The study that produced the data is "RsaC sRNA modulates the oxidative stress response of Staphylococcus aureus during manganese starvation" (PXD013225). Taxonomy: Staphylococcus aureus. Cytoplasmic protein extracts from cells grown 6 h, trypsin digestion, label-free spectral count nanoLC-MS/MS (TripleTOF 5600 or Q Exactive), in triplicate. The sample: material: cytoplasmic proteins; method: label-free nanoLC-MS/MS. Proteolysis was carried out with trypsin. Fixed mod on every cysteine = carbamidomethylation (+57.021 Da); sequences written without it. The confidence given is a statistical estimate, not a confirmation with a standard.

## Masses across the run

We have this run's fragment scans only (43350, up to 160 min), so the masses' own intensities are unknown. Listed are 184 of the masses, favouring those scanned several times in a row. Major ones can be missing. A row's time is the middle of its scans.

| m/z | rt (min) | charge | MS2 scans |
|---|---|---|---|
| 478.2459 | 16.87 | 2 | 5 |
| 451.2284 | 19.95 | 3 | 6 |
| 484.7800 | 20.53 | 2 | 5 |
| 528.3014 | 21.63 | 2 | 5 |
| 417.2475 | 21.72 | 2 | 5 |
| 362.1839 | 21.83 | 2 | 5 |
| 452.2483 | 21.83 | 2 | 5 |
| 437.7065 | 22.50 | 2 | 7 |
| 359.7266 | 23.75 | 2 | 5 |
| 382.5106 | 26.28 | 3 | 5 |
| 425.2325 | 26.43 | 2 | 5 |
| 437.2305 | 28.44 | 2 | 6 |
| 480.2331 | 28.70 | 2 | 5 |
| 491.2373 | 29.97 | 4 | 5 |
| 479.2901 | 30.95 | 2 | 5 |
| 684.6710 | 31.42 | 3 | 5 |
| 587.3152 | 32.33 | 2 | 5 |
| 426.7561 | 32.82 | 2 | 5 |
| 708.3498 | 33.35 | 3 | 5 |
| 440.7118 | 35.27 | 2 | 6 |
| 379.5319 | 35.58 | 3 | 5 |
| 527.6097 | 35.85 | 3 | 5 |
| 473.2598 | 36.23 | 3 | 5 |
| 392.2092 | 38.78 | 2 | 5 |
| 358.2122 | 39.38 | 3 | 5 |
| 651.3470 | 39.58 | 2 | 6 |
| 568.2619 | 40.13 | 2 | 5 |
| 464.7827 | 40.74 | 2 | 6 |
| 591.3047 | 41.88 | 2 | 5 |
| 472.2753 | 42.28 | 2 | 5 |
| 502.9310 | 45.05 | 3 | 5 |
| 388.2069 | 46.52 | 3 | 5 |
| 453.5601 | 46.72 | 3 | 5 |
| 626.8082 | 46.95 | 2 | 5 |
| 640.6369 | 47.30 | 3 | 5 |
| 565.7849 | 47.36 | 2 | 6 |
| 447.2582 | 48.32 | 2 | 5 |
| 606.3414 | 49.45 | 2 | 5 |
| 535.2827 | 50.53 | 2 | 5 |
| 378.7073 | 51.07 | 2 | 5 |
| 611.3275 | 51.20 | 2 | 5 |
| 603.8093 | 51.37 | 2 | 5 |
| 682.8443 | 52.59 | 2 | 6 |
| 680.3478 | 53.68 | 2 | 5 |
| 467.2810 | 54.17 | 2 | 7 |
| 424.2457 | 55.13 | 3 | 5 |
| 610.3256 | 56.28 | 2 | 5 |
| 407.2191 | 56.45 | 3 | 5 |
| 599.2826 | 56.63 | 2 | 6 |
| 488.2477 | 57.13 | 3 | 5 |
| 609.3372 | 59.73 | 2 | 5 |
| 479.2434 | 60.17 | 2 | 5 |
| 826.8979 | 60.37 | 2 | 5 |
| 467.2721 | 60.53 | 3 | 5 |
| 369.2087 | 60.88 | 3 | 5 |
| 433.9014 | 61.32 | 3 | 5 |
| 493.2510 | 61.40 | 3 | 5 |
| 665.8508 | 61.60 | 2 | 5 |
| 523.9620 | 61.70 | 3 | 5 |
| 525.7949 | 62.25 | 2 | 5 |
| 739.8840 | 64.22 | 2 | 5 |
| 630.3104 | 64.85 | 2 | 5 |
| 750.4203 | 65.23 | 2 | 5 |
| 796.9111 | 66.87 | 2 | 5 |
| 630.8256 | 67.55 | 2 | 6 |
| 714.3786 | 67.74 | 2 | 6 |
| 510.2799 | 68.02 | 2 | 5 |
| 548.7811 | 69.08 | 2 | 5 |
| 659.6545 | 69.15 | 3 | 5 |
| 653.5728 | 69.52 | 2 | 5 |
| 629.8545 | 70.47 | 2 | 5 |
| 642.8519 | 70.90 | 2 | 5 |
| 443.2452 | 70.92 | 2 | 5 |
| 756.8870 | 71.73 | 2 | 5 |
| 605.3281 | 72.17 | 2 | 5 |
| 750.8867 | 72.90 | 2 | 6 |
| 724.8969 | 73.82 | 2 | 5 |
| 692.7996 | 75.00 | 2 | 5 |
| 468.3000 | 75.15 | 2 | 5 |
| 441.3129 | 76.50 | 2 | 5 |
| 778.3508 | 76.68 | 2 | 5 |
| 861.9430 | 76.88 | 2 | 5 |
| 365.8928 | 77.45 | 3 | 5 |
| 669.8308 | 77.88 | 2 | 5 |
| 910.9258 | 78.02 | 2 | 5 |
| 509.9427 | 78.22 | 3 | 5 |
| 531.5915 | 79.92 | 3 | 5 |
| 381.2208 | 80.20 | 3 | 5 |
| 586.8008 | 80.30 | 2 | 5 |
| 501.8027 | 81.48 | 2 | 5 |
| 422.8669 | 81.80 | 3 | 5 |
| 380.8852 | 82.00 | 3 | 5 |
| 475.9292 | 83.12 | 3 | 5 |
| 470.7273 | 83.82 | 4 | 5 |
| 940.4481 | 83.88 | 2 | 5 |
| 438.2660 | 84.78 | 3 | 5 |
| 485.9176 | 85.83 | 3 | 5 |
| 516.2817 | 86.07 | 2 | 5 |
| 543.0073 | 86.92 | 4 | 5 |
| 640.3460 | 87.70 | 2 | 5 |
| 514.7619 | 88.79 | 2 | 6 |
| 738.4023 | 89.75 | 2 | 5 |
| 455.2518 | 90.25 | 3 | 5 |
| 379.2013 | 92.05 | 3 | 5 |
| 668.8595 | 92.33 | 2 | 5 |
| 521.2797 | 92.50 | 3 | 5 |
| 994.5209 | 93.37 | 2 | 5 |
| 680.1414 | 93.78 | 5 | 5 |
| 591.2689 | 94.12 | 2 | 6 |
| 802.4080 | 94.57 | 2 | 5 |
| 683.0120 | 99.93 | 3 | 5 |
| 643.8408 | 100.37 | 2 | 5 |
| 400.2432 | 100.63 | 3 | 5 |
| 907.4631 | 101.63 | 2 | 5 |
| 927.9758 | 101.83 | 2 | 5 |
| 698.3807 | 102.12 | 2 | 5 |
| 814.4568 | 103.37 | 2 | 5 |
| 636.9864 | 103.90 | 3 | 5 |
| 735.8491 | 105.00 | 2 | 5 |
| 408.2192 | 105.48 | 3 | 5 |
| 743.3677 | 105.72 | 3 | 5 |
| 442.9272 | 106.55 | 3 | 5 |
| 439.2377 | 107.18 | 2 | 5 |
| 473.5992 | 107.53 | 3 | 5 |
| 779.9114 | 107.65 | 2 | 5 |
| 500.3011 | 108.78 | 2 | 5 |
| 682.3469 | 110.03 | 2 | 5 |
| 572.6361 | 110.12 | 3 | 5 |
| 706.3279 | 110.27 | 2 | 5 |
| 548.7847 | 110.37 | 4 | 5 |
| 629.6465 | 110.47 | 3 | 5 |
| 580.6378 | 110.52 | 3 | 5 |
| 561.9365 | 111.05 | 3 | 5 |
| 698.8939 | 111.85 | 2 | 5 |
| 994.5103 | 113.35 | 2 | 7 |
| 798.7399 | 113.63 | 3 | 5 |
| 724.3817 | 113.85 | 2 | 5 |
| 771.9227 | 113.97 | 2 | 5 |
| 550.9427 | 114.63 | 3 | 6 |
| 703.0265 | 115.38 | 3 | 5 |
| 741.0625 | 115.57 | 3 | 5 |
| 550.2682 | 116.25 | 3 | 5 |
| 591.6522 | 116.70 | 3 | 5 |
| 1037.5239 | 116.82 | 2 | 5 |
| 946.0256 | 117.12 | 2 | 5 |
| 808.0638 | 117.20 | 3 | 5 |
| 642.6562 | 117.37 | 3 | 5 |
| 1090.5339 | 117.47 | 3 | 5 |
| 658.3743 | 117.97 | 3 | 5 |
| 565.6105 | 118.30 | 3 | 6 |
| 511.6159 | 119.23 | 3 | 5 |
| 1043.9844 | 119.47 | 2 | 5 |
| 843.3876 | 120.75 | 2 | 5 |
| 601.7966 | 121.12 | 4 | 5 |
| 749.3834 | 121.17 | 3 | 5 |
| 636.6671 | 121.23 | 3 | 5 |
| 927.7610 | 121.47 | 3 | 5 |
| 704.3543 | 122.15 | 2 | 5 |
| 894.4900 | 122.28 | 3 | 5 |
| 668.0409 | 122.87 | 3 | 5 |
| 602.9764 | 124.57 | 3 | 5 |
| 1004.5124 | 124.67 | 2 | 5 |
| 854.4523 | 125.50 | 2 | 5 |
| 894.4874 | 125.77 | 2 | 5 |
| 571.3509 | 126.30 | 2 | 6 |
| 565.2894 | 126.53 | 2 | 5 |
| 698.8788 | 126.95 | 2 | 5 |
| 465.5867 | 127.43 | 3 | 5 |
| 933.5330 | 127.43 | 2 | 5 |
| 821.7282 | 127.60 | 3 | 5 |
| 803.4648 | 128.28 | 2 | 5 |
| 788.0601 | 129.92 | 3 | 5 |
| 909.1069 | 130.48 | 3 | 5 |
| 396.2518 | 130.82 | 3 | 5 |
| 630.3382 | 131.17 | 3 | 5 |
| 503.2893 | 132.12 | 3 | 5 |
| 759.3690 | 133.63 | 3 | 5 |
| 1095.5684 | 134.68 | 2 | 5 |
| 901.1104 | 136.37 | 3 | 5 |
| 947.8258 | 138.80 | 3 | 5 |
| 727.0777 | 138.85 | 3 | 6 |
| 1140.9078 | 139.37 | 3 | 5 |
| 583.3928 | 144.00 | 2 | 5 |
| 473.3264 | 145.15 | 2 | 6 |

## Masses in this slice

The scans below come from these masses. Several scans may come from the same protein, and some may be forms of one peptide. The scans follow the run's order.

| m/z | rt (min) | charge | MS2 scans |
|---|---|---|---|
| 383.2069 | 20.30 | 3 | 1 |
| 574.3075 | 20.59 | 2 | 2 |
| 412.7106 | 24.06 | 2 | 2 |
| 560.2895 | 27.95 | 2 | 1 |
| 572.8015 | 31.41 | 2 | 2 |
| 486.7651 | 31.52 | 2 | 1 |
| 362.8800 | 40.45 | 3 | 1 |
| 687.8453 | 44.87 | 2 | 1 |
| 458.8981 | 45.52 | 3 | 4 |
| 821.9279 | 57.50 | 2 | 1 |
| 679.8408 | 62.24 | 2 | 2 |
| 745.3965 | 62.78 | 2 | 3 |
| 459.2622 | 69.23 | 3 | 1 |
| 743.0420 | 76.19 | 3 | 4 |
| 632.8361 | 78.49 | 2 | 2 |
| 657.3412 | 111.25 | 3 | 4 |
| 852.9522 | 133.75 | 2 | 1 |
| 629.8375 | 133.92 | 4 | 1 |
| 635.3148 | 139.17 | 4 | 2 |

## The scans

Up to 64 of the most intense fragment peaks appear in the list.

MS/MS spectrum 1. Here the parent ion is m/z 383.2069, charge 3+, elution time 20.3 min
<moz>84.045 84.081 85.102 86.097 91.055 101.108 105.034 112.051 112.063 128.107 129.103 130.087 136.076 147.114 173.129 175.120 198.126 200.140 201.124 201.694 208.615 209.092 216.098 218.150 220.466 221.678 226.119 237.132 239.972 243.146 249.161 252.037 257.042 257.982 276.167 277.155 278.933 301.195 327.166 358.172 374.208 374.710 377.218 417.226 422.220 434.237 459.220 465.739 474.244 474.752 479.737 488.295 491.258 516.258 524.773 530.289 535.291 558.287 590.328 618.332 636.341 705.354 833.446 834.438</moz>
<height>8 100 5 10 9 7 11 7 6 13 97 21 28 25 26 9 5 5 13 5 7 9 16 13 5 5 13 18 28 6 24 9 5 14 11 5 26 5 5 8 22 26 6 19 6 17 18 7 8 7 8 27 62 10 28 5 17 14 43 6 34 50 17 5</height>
Interpretation: VTNKDVGGTTR (0.99)
Source protein: Efflux RND transporter permease subunit (D7S40_09055, A0A641A7L3)
Ions assigned: immonium K-NH3 (84.081), immonium K (101.108), a2 (173.129), y1 (175.120), b2 (201.124), y4-H2O++ (208.615), int GGT (216.098), y2 (276.167), int NKD (358.172), y3 (377.218), y8++ (417.226), y4 (434.237), int TNKD (459.220), y9-NH3++ (465.739), y9++ (474.244), y5 (491.258), y10-NH3++ (516.258), y10++ (524.773), b5 (558.287), y6 (590.328), y7 (705.354), y8 (833.446)

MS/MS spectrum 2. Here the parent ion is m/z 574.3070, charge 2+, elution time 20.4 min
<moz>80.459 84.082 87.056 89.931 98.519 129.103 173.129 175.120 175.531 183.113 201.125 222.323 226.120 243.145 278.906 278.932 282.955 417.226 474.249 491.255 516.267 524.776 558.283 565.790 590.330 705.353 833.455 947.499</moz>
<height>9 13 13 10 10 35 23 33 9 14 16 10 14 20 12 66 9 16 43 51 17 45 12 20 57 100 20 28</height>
The same neutral mass as scan 1, at another charge and at about the same time. Shared peaks include scan 1's y1, y5, y6, y7, y8, y8++, y9++ and y10++.
Interpretation: VTNKDVGGTTR (0.99)
Source protein: Efflux RND transporter permease subunit (D7S40_09055, A0A641A7L3)
Ions assigned: immonium K-NH3 (84.082), immonium N (87.056), a2 (173.129), y1 (175.120), b2-H2O (183.113), b2 (201.125), int NK (243.145), y8++ (417.226), y9++ (474.249), y5 (491.255), y10-NH3++ (516.267), y10++ (524.776), b5 (558.283), prec-NH3++ (565.790), y6 (590.330), y7 (705.353), y8 (833.455), y9 (947.499)

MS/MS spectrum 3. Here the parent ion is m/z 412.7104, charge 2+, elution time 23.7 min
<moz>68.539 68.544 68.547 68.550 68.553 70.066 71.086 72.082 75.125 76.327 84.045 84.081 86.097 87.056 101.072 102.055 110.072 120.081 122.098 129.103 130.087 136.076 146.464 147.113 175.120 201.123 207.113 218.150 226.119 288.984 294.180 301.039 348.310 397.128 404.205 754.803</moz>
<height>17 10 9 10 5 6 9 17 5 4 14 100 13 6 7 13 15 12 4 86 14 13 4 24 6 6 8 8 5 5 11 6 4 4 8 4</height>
Interpretation: no peptide assigned

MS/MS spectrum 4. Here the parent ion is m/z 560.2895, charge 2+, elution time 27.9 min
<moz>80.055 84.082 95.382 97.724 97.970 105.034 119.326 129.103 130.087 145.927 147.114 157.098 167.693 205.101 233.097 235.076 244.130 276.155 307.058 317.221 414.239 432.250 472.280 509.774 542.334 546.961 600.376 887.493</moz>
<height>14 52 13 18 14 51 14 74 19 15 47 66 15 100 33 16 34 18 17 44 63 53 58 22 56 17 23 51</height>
Interpretation: TMDTAKPVEK (0.99)
Source protein: Efflux RND transporter permease subunit (D7S40_09055, A0A641A7L3)
Ions assigned: immonium K-NH3 (84.082), y1-H2O (129.103), y1-NH3 (130.087), y1 (147.114), a2 (205.101), b2 (233.097), y2 (276.155), y4 (472.280), y9++ (509.774), y5 (600.376), y8 (887.493)

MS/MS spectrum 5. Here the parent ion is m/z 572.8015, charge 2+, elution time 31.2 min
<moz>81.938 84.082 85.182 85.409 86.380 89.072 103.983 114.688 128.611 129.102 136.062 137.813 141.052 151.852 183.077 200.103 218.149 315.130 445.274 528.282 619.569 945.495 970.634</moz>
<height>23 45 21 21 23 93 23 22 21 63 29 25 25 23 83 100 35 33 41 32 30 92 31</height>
Interpretation: AQDANTVQVAK (0.90)
Source protein: Efflux RND transporter permease subunit (D7S40_09055, A0A641A7L3)
Ions assigned: immonium K-NH3 (84.082), y1-H2O (129.102), b2-NH3 (183.077), b2 (200.103), y2 (218.149), b3 (315.130), y4 (445.274), y9 (945.495)

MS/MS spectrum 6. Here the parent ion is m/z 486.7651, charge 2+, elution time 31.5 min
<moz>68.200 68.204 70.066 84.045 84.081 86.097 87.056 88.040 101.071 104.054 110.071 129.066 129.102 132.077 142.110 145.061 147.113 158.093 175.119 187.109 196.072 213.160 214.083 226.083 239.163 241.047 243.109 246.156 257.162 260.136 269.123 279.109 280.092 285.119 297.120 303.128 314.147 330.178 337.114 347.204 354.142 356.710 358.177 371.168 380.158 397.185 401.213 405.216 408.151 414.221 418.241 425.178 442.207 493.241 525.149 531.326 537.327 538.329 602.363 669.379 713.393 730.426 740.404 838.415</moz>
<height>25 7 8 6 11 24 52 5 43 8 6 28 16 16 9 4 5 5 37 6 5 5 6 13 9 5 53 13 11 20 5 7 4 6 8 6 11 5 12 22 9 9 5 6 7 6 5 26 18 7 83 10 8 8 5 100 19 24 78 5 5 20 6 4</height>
Interpretation: GANQAIATAR (0.99)
Source protein: Ribokinase (rbsK, A0A641A913)
Ions assigned: immonium Q-NH3 (84.045), immonium L/I (86.097), immonium N (87.056), a2 (101.071), b2 (129.066), y1-NH3 (158.093), y1 (175.119), b3-NH3 (226.083), b3 (243.109), y2 (246.156), y5-H2O++ (257.162), int ANQ (314.147), y3-NH3 (330.178), y3 (347.204), b4-NH3 (354.142), y7-H2O++ (356.710), b4 (371.168), y4-NH3 (401.213), y8-NH3++ (414.221), y4 (418.241), b5-NH3 (425.178), b5 (442.207), y5 (531.326), y6 (602.363), y7-NH3 (713.393), y7 (730.426)

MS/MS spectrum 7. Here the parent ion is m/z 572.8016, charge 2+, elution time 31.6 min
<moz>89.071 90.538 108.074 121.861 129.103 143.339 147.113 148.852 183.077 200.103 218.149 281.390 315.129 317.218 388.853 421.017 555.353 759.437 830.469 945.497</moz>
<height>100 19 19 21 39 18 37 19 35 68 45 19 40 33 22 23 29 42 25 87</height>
Same precursor as scan 5 and at about the same time. Recurring here: that scan's b2, b3, y2 and y9.
Interpretation: AQDANTVQVAK (0.99)
Source protein: Efflux RND transporter permease subunit (D7S40_09055, A0A641A7L3)
Ions assigned: y1-H2O (129.103), y1 (147.113), b2-NH3 (183.077), b2 (200.103), y2 (218.149), b3 (315.129), y3 (317.218), y7 (759.437), y8 (830.469), y9 (945.497)

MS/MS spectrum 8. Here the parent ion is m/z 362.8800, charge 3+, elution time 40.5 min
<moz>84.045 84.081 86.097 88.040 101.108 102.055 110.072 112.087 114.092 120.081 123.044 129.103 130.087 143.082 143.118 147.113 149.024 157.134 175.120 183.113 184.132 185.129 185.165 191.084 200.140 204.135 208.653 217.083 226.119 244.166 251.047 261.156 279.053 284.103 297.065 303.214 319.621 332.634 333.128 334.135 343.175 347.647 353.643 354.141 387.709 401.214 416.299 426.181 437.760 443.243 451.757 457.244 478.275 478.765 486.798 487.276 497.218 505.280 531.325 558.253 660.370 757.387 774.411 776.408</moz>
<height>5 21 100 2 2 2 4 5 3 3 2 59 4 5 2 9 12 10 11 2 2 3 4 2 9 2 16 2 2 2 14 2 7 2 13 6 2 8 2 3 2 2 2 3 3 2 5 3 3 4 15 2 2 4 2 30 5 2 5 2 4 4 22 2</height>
Interpretation: IAKNEDLKR (0.99)
Source protein: Lipid II:glycine glycyltransferase (femX, P0C1Q0)
Ions assigned: immonium E-H2O (84.045), immonium K-NH3 (84.081), immonium L/I (86.097), immonium D (88.040), immonium K (101.108), immonium E (102.055), immonium R-NH3 (112.087), a2 (157.134), y1 (175.120), b2 (185.129), y3-NH3++ (200.140), y3++ (208.653), y2 (303.214), y6++ (387.709), y3 (416.299), y7-NH3++ (443.243), y7++ (451.757), y8-H2O++ (478.275), y8-NH3++ (478.765), y8++ (487.276), y4 (531.325), y5 (660.370), y6-NH3 (757.387), y6 (774.411)

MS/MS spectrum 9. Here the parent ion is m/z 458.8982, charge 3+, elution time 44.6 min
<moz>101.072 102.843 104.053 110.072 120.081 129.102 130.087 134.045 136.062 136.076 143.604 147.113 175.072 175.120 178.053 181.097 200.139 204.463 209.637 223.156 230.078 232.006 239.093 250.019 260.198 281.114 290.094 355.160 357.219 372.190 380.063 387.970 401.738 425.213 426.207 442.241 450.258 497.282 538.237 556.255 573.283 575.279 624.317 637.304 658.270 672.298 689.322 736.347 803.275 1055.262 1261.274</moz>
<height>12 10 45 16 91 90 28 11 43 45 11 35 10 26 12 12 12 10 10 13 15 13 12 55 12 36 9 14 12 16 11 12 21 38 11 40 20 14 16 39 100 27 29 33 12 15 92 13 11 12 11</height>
Interpretation: KAQNMINDAQNK (0.99)
Source protein: Lipid II:glycine glycyltransferase (femX, P0C1Q0)
Ions assigned: immonium Q (101.072), immonium M (104.053), y1-H2O (129.102), y1-NH3 (130.087), y1 (147.113), b2 (200.139), y3-NH3 (372.190), b4-NH3 (425.213), b4 (442.241), b5-NH3 (556.255), b5 (573.283), y5 (575.279), y6-NH3 (672.298), y6 (689.322)

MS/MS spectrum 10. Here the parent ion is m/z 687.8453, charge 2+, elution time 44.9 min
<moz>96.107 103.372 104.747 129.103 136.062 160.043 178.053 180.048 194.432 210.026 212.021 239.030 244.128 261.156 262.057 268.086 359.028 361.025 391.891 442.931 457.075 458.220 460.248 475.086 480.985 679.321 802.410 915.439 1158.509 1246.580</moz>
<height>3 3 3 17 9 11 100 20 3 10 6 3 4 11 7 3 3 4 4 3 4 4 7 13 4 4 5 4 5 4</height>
Interpretation: KAQNMINDAQNK (0.90)
Source protein: Lipid II:glycine glycyltransferase (femX, P0C1Q0)
Ions assigned: y1-H2O (129.103), y2-NH3 (244.128), y2 (261.156), b8++ (458.220), y4 (460.248), prec-NH3++ (679.321), y7 (802.410), b8 (915.439), y10-NH3 (1158.509), y11 (1246.580)

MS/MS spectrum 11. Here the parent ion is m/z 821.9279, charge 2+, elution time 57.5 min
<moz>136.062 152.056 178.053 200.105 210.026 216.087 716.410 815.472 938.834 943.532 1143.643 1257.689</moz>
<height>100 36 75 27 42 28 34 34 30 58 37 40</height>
Compared with scan 7, this peptide measures about 498.25 Da heavier. The peaks in common include scan 7's b2. Shifted by that mass: scan 7's y2 to 716.410 (y6 here), y3 to 815.472 (y7 here), y7 to 1257.689 (y11 here).
Interpretation: AQDANTVQVAKDVQR (0.90)
Source protein: Efflux RND transporter permease subunit (D7S40_09055, A0A641A7L3)
Ions assigned: b2 (200.105), y6 (716.410), y7 (815.472), y8 (943.532), y10 (1143.643), y11 (1257.689)

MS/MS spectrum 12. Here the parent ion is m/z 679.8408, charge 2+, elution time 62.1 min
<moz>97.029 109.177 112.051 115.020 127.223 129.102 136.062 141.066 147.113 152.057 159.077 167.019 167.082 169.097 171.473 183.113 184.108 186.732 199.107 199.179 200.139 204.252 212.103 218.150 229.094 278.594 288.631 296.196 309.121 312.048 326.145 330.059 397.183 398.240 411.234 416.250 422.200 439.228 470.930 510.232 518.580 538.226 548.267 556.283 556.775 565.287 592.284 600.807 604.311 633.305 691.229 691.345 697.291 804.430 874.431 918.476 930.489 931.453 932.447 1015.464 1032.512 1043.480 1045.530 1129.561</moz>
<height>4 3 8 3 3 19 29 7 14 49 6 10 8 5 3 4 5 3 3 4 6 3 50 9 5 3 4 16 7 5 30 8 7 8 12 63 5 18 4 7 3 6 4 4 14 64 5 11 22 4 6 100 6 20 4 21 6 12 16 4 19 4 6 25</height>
Interpretation: ASAPNNISGMPTAK (0.99)
Source protein: Efflux RND transporter permease subunit (D7S40_09055, A0A641A7L3)
Ions assigned: y1-H2O (129.102), b2-H2O (141.066), y1 (147.113), b2 (159.077), int AP (169.097), int PT (199.107), y2-H2O (200.139), b3-H2O (212.103), y2 (218.150), int NN (229.094), int PNN (326.145), int APNN (397.183), y4-H2O (398.240), y4 (416.250), int PNNI (439.228), b6-NH3 (538.226), y11-H2O++ (556.283), y11-NH3++ (556.775), y11++ (565.287), y12++ (600.807), y6 (604.311), y7 (691.345), y8 (804.430), y9 (918.476), y10 (1032.512), y11 (1129.561)

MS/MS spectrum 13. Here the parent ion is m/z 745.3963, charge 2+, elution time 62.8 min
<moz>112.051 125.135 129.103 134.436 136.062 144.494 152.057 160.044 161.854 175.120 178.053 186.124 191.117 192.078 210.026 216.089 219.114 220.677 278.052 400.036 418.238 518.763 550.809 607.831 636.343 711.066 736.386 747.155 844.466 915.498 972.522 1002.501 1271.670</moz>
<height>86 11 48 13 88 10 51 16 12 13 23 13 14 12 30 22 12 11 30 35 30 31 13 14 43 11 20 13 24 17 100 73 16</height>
Interpretation: AFGGGKGANQAIATAR (0.99)
Source protein: Ribokinase (rbsK, A0A641A913)
Ions assigned: y1 (175.120), a2 (191.117), b2 (219.114), y4 (418.238), y11++ (550.809), y13++ (607.831), y14++ (636.343), prec-H2O++ (736.386), y8 (844.466), y9 (915.498), y10 (972.522), y14 (1271.670)

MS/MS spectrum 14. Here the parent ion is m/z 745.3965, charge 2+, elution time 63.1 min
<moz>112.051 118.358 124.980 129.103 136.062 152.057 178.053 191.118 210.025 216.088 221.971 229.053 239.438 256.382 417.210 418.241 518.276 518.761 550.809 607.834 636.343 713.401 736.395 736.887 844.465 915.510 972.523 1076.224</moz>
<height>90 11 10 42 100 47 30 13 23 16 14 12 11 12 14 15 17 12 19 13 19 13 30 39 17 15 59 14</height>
Same precursor as scan 13 and at about the same time. The peaks in common include scan 13's y4, y8, y9, y10, y11++, y13++ and y14++.
Interpretation: AFGGGKGANQAIATAR (0.90)
Source protein: Ribokinase (rbsK, A0A641A913)
Ions assigned: a2 (191.118), y4 (418.241), b6 (518.276), y11++ (550.809), y13++ (607.834), y14++ (636.343), y7-NH3 (713.401), prec-H2O++ (736.395), prec-NH3++ (736.887), y8 (844.465), y9 (915.510), y10 (972.523)

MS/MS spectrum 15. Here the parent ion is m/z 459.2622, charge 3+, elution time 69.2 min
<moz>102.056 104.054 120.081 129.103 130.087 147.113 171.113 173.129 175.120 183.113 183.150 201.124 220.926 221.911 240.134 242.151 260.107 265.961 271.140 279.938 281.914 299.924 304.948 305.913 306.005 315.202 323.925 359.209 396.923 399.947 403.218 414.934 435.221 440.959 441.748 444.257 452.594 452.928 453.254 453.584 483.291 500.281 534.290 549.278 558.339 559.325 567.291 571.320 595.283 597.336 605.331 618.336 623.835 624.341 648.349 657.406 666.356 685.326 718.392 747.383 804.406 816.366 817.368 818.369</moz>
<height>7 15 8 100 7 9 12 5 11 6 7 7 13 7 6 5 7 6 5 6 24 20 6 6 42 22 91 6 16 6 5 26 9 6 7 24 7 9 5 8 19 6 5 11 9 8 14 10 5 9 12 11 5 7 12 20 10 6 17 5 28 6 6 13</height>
Interpretation: AHGVTTVLNPAPAK (0.90)
Source protein: Ribokinase (rbsK, A0A641A913)
Ions assigned: y1-H2O (129.103), y1-NH3 (130.087), y1 (147.113), y2-NH3 (201.124), y5++ (242.151), y3 (315.202), prec-H2O+++ (453.254), prec-NH3+++ (453.584), y5 (483.291), b6-H2O (549.278), b6 (567.291), y6 (597.336), b7-H2O (648.349), b7 (666.356)

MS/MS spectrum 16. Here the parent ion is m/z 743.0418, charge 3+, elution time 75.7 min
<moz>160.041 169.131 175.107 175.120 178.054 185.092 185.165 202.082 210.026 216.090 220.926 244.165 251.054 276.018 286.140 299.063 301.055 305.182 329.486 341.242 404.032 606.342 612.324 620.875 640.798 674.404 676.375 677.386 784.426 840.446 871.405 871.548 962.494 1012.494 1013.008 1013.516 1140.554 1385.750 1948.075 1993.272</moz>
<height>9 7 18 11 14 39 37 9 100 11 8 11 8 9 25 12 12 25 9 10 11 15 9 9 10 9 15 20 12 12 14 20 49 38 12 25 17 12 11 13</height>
Interpretation: TTTPSKLTQEQGDYATTVSAK (0.90)
Source protein: Efflux RND transporter permease subunit (D7S40_09055, A0A641A7L3)
Ions assigned: a2 (175.107), b2-H2O (185.092), b3-H2O (286.140), y3 (305.182), y6 (606.342), y7 (677.386), y8 (840.446), y18++ (962.494), y10 (1012.494), y19++ (1013.008), y19++ isotope (1013.516), y11 (1140.554)

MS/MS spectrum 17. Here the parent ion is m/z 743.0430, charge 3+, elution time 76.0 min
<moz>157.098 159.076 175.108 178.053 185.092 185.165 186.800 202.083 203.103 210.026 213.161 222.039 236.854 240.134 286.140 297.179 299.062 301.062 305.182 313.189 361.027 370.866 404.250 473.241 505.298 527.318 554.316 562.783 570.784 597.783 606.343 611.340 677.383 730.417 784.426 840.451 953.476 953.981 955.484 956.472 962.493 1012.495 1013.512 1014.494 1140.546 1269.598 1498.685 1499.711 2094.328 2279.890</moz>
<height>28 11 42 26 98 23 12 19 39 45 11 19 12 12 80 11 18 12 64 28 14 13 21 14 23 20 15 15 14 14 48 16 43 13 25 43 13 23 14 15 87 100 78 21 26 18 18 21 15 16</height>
The same precursor as scan 16 and at about the same time. Shared peaks include scan 16's y3, y6, y7, y8, y10, y11 and y18++.
Interpretation: TTTPSKLTQEQGDYATTVSAK (0.99)
Source protein: Efflux RND transporter permease subunit (D7S40_09055, A0A641A7L3)
Ions assigned: int SA (159.076), a2 (175.108), b2-H2O (185.092), b2 (203.103), b3-H2O (286.140), y3 (305.182), int PSK (313.189), y4 (404.250), y5 (505.298), int PSKLT (527.318), y11++ (570.784), y6 (606.343), y7 (677.383), y8 (840.451), y18-NH3++ (953.981), y9 (955.484), y18++ (962.493), y10 (1012.495), y11 (1140.546), y12 (1269.598), y14 (1498.685)

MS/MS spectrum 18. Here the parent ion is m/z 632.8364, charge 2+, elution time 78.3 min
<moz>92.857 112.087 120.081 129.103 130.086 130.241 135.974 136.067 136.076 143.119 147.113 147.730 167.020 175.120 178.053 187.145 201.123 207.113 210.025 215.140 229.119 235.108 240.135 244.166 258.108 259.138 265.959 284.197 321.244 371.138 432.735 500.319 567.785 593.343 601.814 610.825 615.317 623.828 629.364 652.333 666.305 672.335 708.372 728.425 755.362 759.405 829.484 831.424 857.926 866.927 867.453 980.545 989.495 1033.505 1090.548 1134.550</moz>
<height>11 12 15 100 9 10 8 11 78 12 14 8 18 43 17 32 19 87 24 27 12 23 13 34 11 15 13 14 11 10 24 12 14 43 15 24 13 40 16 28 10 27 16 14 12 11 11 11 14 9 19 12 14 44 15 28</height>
Interpretation: ITGERDGFLTR (0.99)
Source protein: Lipid II:glycine glycyltransferase (femX, P0C1Q0)
Ions assigned: immonium R-NH3 (112.087), immonium F (120.081), y1 (175.120), a2 (187.145), b2 (215.140), a3 (244.166), y2-NH3 (259.138), y7++ (432.735), y10-NH3++ (567.785), y5 (593.343), prec-H2O++ (623.828), b6 (672.335), y6 (708.372), y9-NH3 (1033.505), b10 (1090.548), y10-NH3 (1134.550)

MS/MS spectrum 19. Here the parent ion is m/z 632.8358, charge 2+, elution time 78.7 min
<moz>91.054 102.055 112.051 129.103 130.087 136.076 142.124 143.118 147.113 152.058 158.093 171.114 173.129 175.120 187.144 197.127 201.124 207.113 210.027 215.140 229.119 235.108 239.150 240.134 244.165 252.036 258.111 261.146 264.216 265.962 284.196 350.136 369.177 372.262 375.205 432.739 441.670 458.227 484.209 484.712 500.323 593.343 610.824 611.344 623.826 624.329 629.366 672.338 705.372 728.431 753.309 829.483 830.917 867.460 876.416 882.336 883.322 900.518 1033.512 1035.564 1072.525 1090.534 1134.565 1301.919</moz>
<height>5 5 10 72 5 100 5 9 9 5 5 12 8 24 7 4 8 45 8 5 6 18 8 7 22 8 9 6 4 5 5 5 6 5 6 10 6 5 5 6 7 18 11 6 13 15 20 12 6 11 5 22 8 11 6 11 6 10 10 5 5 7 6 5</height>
The same precursor as scan 18 and at about the same time. The peaks in common include scan 18's b2, b6, y1, y5 and y7++.
Interpretation: ITGERDGFLTR (0.98)
Source protein: Lipid II:glycine glycyltransferase (femX, P0C1Q0)
Ions assigned: immonium E (102.055), y1-NH3 (158.093), y1 (175.120), a2 (187.144), b2-H2O (197.127), b2 (215.140), a3 (244.165), y7++ (432.739), y5 (593.343), prec-NH3++ (624.329), b6 (672.338), b8 (876.416), y9-NH3 (1033.512), y10-NH3 (1134.565)
Probably co-isolated: YADECKDIATVEQKPK [z=3] - y1 (147.113), b2 (235.108), b3 (350.136), y3 (372.262), y4 (500.323), y5 (629.366), y6 (728.431), y7 (829.483), b7 (882.336), y8 (900.518)

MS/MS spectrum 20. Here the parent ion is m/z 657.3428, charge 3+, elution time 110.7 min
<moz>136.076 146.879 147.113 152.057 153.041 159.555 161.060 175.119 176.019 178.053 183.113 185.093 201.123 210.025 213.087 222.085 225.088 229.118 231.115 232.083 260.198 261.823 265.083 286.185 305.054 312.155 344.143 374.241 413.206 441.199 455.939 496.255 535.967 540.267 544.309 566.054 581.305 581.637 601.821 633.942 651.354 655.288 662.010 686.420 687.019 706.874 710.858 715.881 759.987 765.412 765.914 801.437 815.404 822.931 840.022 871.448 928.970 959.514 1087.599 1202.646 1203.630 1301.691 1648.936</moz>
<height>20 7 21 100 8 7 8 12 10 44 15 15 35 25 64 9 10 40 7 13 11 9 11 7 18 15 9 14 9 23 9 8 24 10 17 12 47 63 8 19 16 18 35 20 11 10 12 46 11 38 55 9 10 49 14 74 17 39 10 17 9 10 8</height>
Interpretation: IDPDVEVDKGTDALQNLK (0.99)
Source protein: Lipid II:glycine glycyltransferase (femX, P0C1Q0)
Ions assigned: y1 (147.113), a2 (201.123), b2 (229.118), y2 (260.198), int PDV (312.155), int DVE (344.143), y3 (374.241), a4 (413.206), b4 (441.199), b5 (540.267), y10++ (544.309), y16+++ (581.305), y16+++ isotope (581.637), y11++ (601.821), y12++ (651.354), y6 (686.420), y13-H2O++ (706.874), y13++ (715.881), y14++ (765.412), y14++ isotope (765.914), y7 (801.437), y15++ (822.931), y16++ (871.448), y17++ (928.970), y9 (959.514), y10 (1087.599), y11 (1202.646), y12 (1301.691)

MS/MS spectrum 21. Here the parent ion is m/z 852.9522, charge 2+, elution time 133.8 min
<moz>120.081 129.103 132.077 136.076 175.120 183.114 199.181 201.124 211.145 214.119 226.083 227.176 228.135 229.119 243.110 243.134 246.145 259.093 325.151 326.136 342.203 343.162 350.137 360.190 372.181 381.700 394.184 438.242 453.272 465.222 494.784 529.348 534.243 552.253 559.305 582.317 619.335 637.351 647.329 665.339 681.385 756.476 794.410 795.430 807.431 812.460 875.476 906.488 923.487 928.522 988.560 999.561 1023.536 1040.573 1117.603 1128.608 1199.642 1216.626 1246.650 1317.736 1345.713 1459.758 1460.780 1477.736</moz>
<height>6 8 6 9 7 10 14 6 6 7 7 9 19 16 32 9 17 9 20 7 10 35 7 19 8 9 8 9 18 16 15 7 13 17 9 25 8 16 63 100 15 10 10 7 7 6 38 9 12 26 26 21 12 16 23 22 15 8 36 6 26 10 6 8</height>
Interpretation: HGAQASIPLLEEVNQV (0.99)
Source protein: Ribokinase (rbsK, A0A641A913)
Ions assigned: int SI-H2O (183.114), int SI (201.124), int IP (211.145), int VN (214.119), y2-H2O (228.135), y2-NH3 (229.119), int NQ (243.110), int LE (243.134), y2 (246.145), int EE (259.093), y3-NH3 (343.162), y3 (360.190), b8++ (381.700), b4 (394.184), b9++ (438.242), int PLLE (453.272), b5 (465.222), b10++ (494.784), b6-H2O (534.243), b6 (552.253), b11++ (559.305), int PLLEE (582.317), b7-H2O (647.329), b7 (665.339), int PLLEEV (681.385), b15++ (794.410), b9 (875.476), b10 (988.560), y9-NH3 (1023.536), y9 (1040.573), b11 (1117.603), b12 (1246.650), b13 (1345.713), b14 (1459.758)
Probably co-isolated: LLDYAEAGDNIGALLR [z=2] - y1 (175.120), b2 (227.176), b3 (342.203), y5 (529.348), y7 (756.476), y9 (928.522), y10 (999.561), y11 (1128.608), y12 (1199.642), y14 (1477.736)

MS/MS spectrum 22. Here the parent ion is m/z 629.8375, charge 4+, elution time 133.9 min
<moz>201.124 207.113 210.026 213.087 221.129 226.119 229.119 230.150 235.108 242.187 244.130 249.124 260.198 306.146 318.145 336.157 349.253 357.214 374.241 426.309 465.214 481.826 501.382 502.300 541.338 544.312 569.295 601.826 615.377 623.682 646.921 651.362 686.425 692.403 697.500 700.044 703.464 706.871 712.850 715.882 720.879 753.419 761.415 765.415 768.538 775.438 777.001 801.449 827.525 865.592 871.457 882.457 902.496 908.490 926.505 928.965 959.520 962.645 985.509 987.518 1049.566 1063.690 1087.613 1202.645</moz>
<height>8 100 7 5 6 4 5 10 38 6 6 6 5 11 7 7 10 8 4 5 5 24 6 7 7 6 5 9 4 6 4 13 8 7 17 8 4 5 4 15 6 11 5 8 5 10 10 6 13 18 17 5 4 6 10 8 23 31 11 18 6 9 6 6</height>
Relative to scan 20, the neutral mass is about 546.31 Da heavier. Shared peaks include scan 20's y10++, y11, y11++, y12++, y13++, y14++, y16++ and y17++. Moved by the same mass: scan 20's b2 to 775.438 (b7 here), b4 to 987.518 (b9 here).
Interpretation: AYAIKIDPDVEVDKGTDALQNLK (0.99)
Source protein: Lipid II:glycine glycyltransferase (femX, P0C1Q0)
Ions assigned: int ID-CO (201.124), a2 (207.113), int DP (213.087), int ID (229.119), b2 (235.108), y2-H2O (242.187), int DK (244.130), y2 (260.198), b3 (306.146), y3-NH3 (357.214), y3 (374.241), int AIKI (426.309), y4 (502.300), y10++ (544.312), y11++ (601.826), y12++ (651.362), y6 (686.425), y19+++ (700.044), y13-H2O++ (706.871), y13++ (715.882), y21+++ (761.415), y14++ (765.415), b7 (775.438), y7 (801.449), y16++ (871.457), y8 (902.496), y17++ (928.965), y9 (959.520), y18++ (985.509), b9 (987.518), y19++ (1049.566), y10 (1087.613), y11 (1202.645)

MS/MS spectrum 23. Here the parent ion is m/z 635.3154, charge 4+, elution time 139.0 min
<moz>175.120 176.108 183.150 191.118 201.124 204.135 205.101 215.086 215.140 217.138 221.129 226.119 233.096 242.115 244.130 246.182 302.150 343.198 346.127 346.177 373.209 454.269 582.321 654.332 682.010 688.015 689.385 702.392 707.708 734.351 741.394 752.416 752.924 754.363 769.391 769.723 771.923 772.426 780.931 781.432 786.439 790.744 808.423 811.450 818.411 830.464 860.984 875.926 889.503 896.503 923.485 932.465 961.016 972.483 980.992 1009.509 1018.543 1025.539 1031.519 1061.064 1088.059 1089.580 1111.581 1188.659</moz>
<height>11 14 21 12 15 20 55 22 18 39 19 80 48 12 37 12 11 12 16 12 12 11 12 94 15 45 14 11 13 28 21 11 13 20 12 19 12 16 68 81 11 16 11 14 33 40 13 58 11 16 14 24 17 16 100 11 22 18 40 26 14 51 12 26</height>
Interpretation: MTMITPIDKNDDELLNSFERR (0.99)
Source protein: Lipid II:glycine glycyltransferase (femX, P0C1Q0)
Ions assigned: y1 (175.120), a2 (205.101), b2-H2O (215.086), b2 (233.096), b3-H2O (346.127), int PIDK (454.269), y16+++ (654.332), y17+++ (688.015), y12++ (754.363), y19+++ (769.391), y19+++ isotope (769.723), y13++ (818.411), y14++ (875.926), y15++ (932.465), y16-NH3++ (972.483), y16++ (980.992), y18++ (1088.059)

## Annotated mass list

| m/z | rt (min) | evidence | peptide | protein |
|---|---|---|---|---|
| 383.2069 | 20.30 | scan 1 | VTNKDVGGTTR | Efflux RND transporter permease subunit (A0A641A7L3) |
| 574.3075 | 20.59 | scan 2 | VTNKDVGGTTR | Efflux RND transporter permease subunit (A0A641A7L3) |
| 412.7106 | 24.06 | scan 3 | not assigned | - |
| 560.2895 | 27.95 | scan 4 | TMDTAKPVEK | Efflux RND transporter permease subunit (A0A641A7L3) |
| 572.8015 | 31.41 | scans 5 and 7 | AQDANTVQVAK | Efflux RND transporter permease subunit (A0A641A7L3) |
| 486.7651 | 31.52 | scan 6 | GANQAIATAR | rbsK |
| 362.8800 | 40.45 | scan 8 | IAKNEDLKR | femX |
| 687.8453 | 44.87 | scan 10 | KAQNMINDAQNK | femX |
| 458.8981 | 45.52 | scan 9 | KAQNMINDAQNK | femX |
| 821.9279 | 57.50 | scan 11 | AQDANTVQVAKDVQR | Efflux RND transporter permease subunit (A0A641A7L3) |
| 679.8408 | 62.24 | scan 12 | ASAPNNISGMPTAK | Efflux RND transporter permease subunit (A0A641A7L3) |
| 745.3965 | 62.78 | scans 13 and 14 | AFGGGKGANQAIATAR | rbsK |
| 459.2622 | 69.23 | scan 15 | AHGVTTVLNPAPAK | rbsK |
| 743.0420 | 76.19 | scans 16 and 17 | TTTPSKLTQEQGDYATTVSAK | Efflux RND transporter permease subunit (A0A641A7L3) |
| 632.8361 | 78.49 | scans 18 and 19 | ITGERDGFLTR | femX |
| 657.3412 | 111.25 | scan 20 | IDPDVEVDKGTDALQNLK | femX |
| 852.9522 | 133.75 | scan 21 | HGAQASIPLLEEVNQV | rbsK |
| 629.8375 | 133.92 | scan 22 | AYAIKIDPDVEVDKGTDALQNLK | femX |
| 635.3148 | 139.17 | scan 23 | MTMITPIDKNDDELLNSFERR | femX |

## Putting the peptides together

- Scans 1, 2, 4, 5, 7, 11, 12, 16 and 17: 6 peptides of Efflux RND transporter permease subunit (D7S40_09055, A0A641A7L3). These scans cover residues 282-295, 327-341, 358-367 and 826-857 of its 1055 residues.
- Scans 6, 13, 14, 15 and 21: 4 peptides of Ribokinase (rbsK, A0A641A913). These scans cover residues 37-52, 157-170 and 289-304 of its 304 residues.
- Scans 8, 9, 10, 18, 19, 20, 22 and 23: 6 peptides of Lipid II:glycine glycyltransferase (femX, P0C1Q0). These scans cover residues 102-124, 146-166, 198-208 and 269-289 of its 421 residues.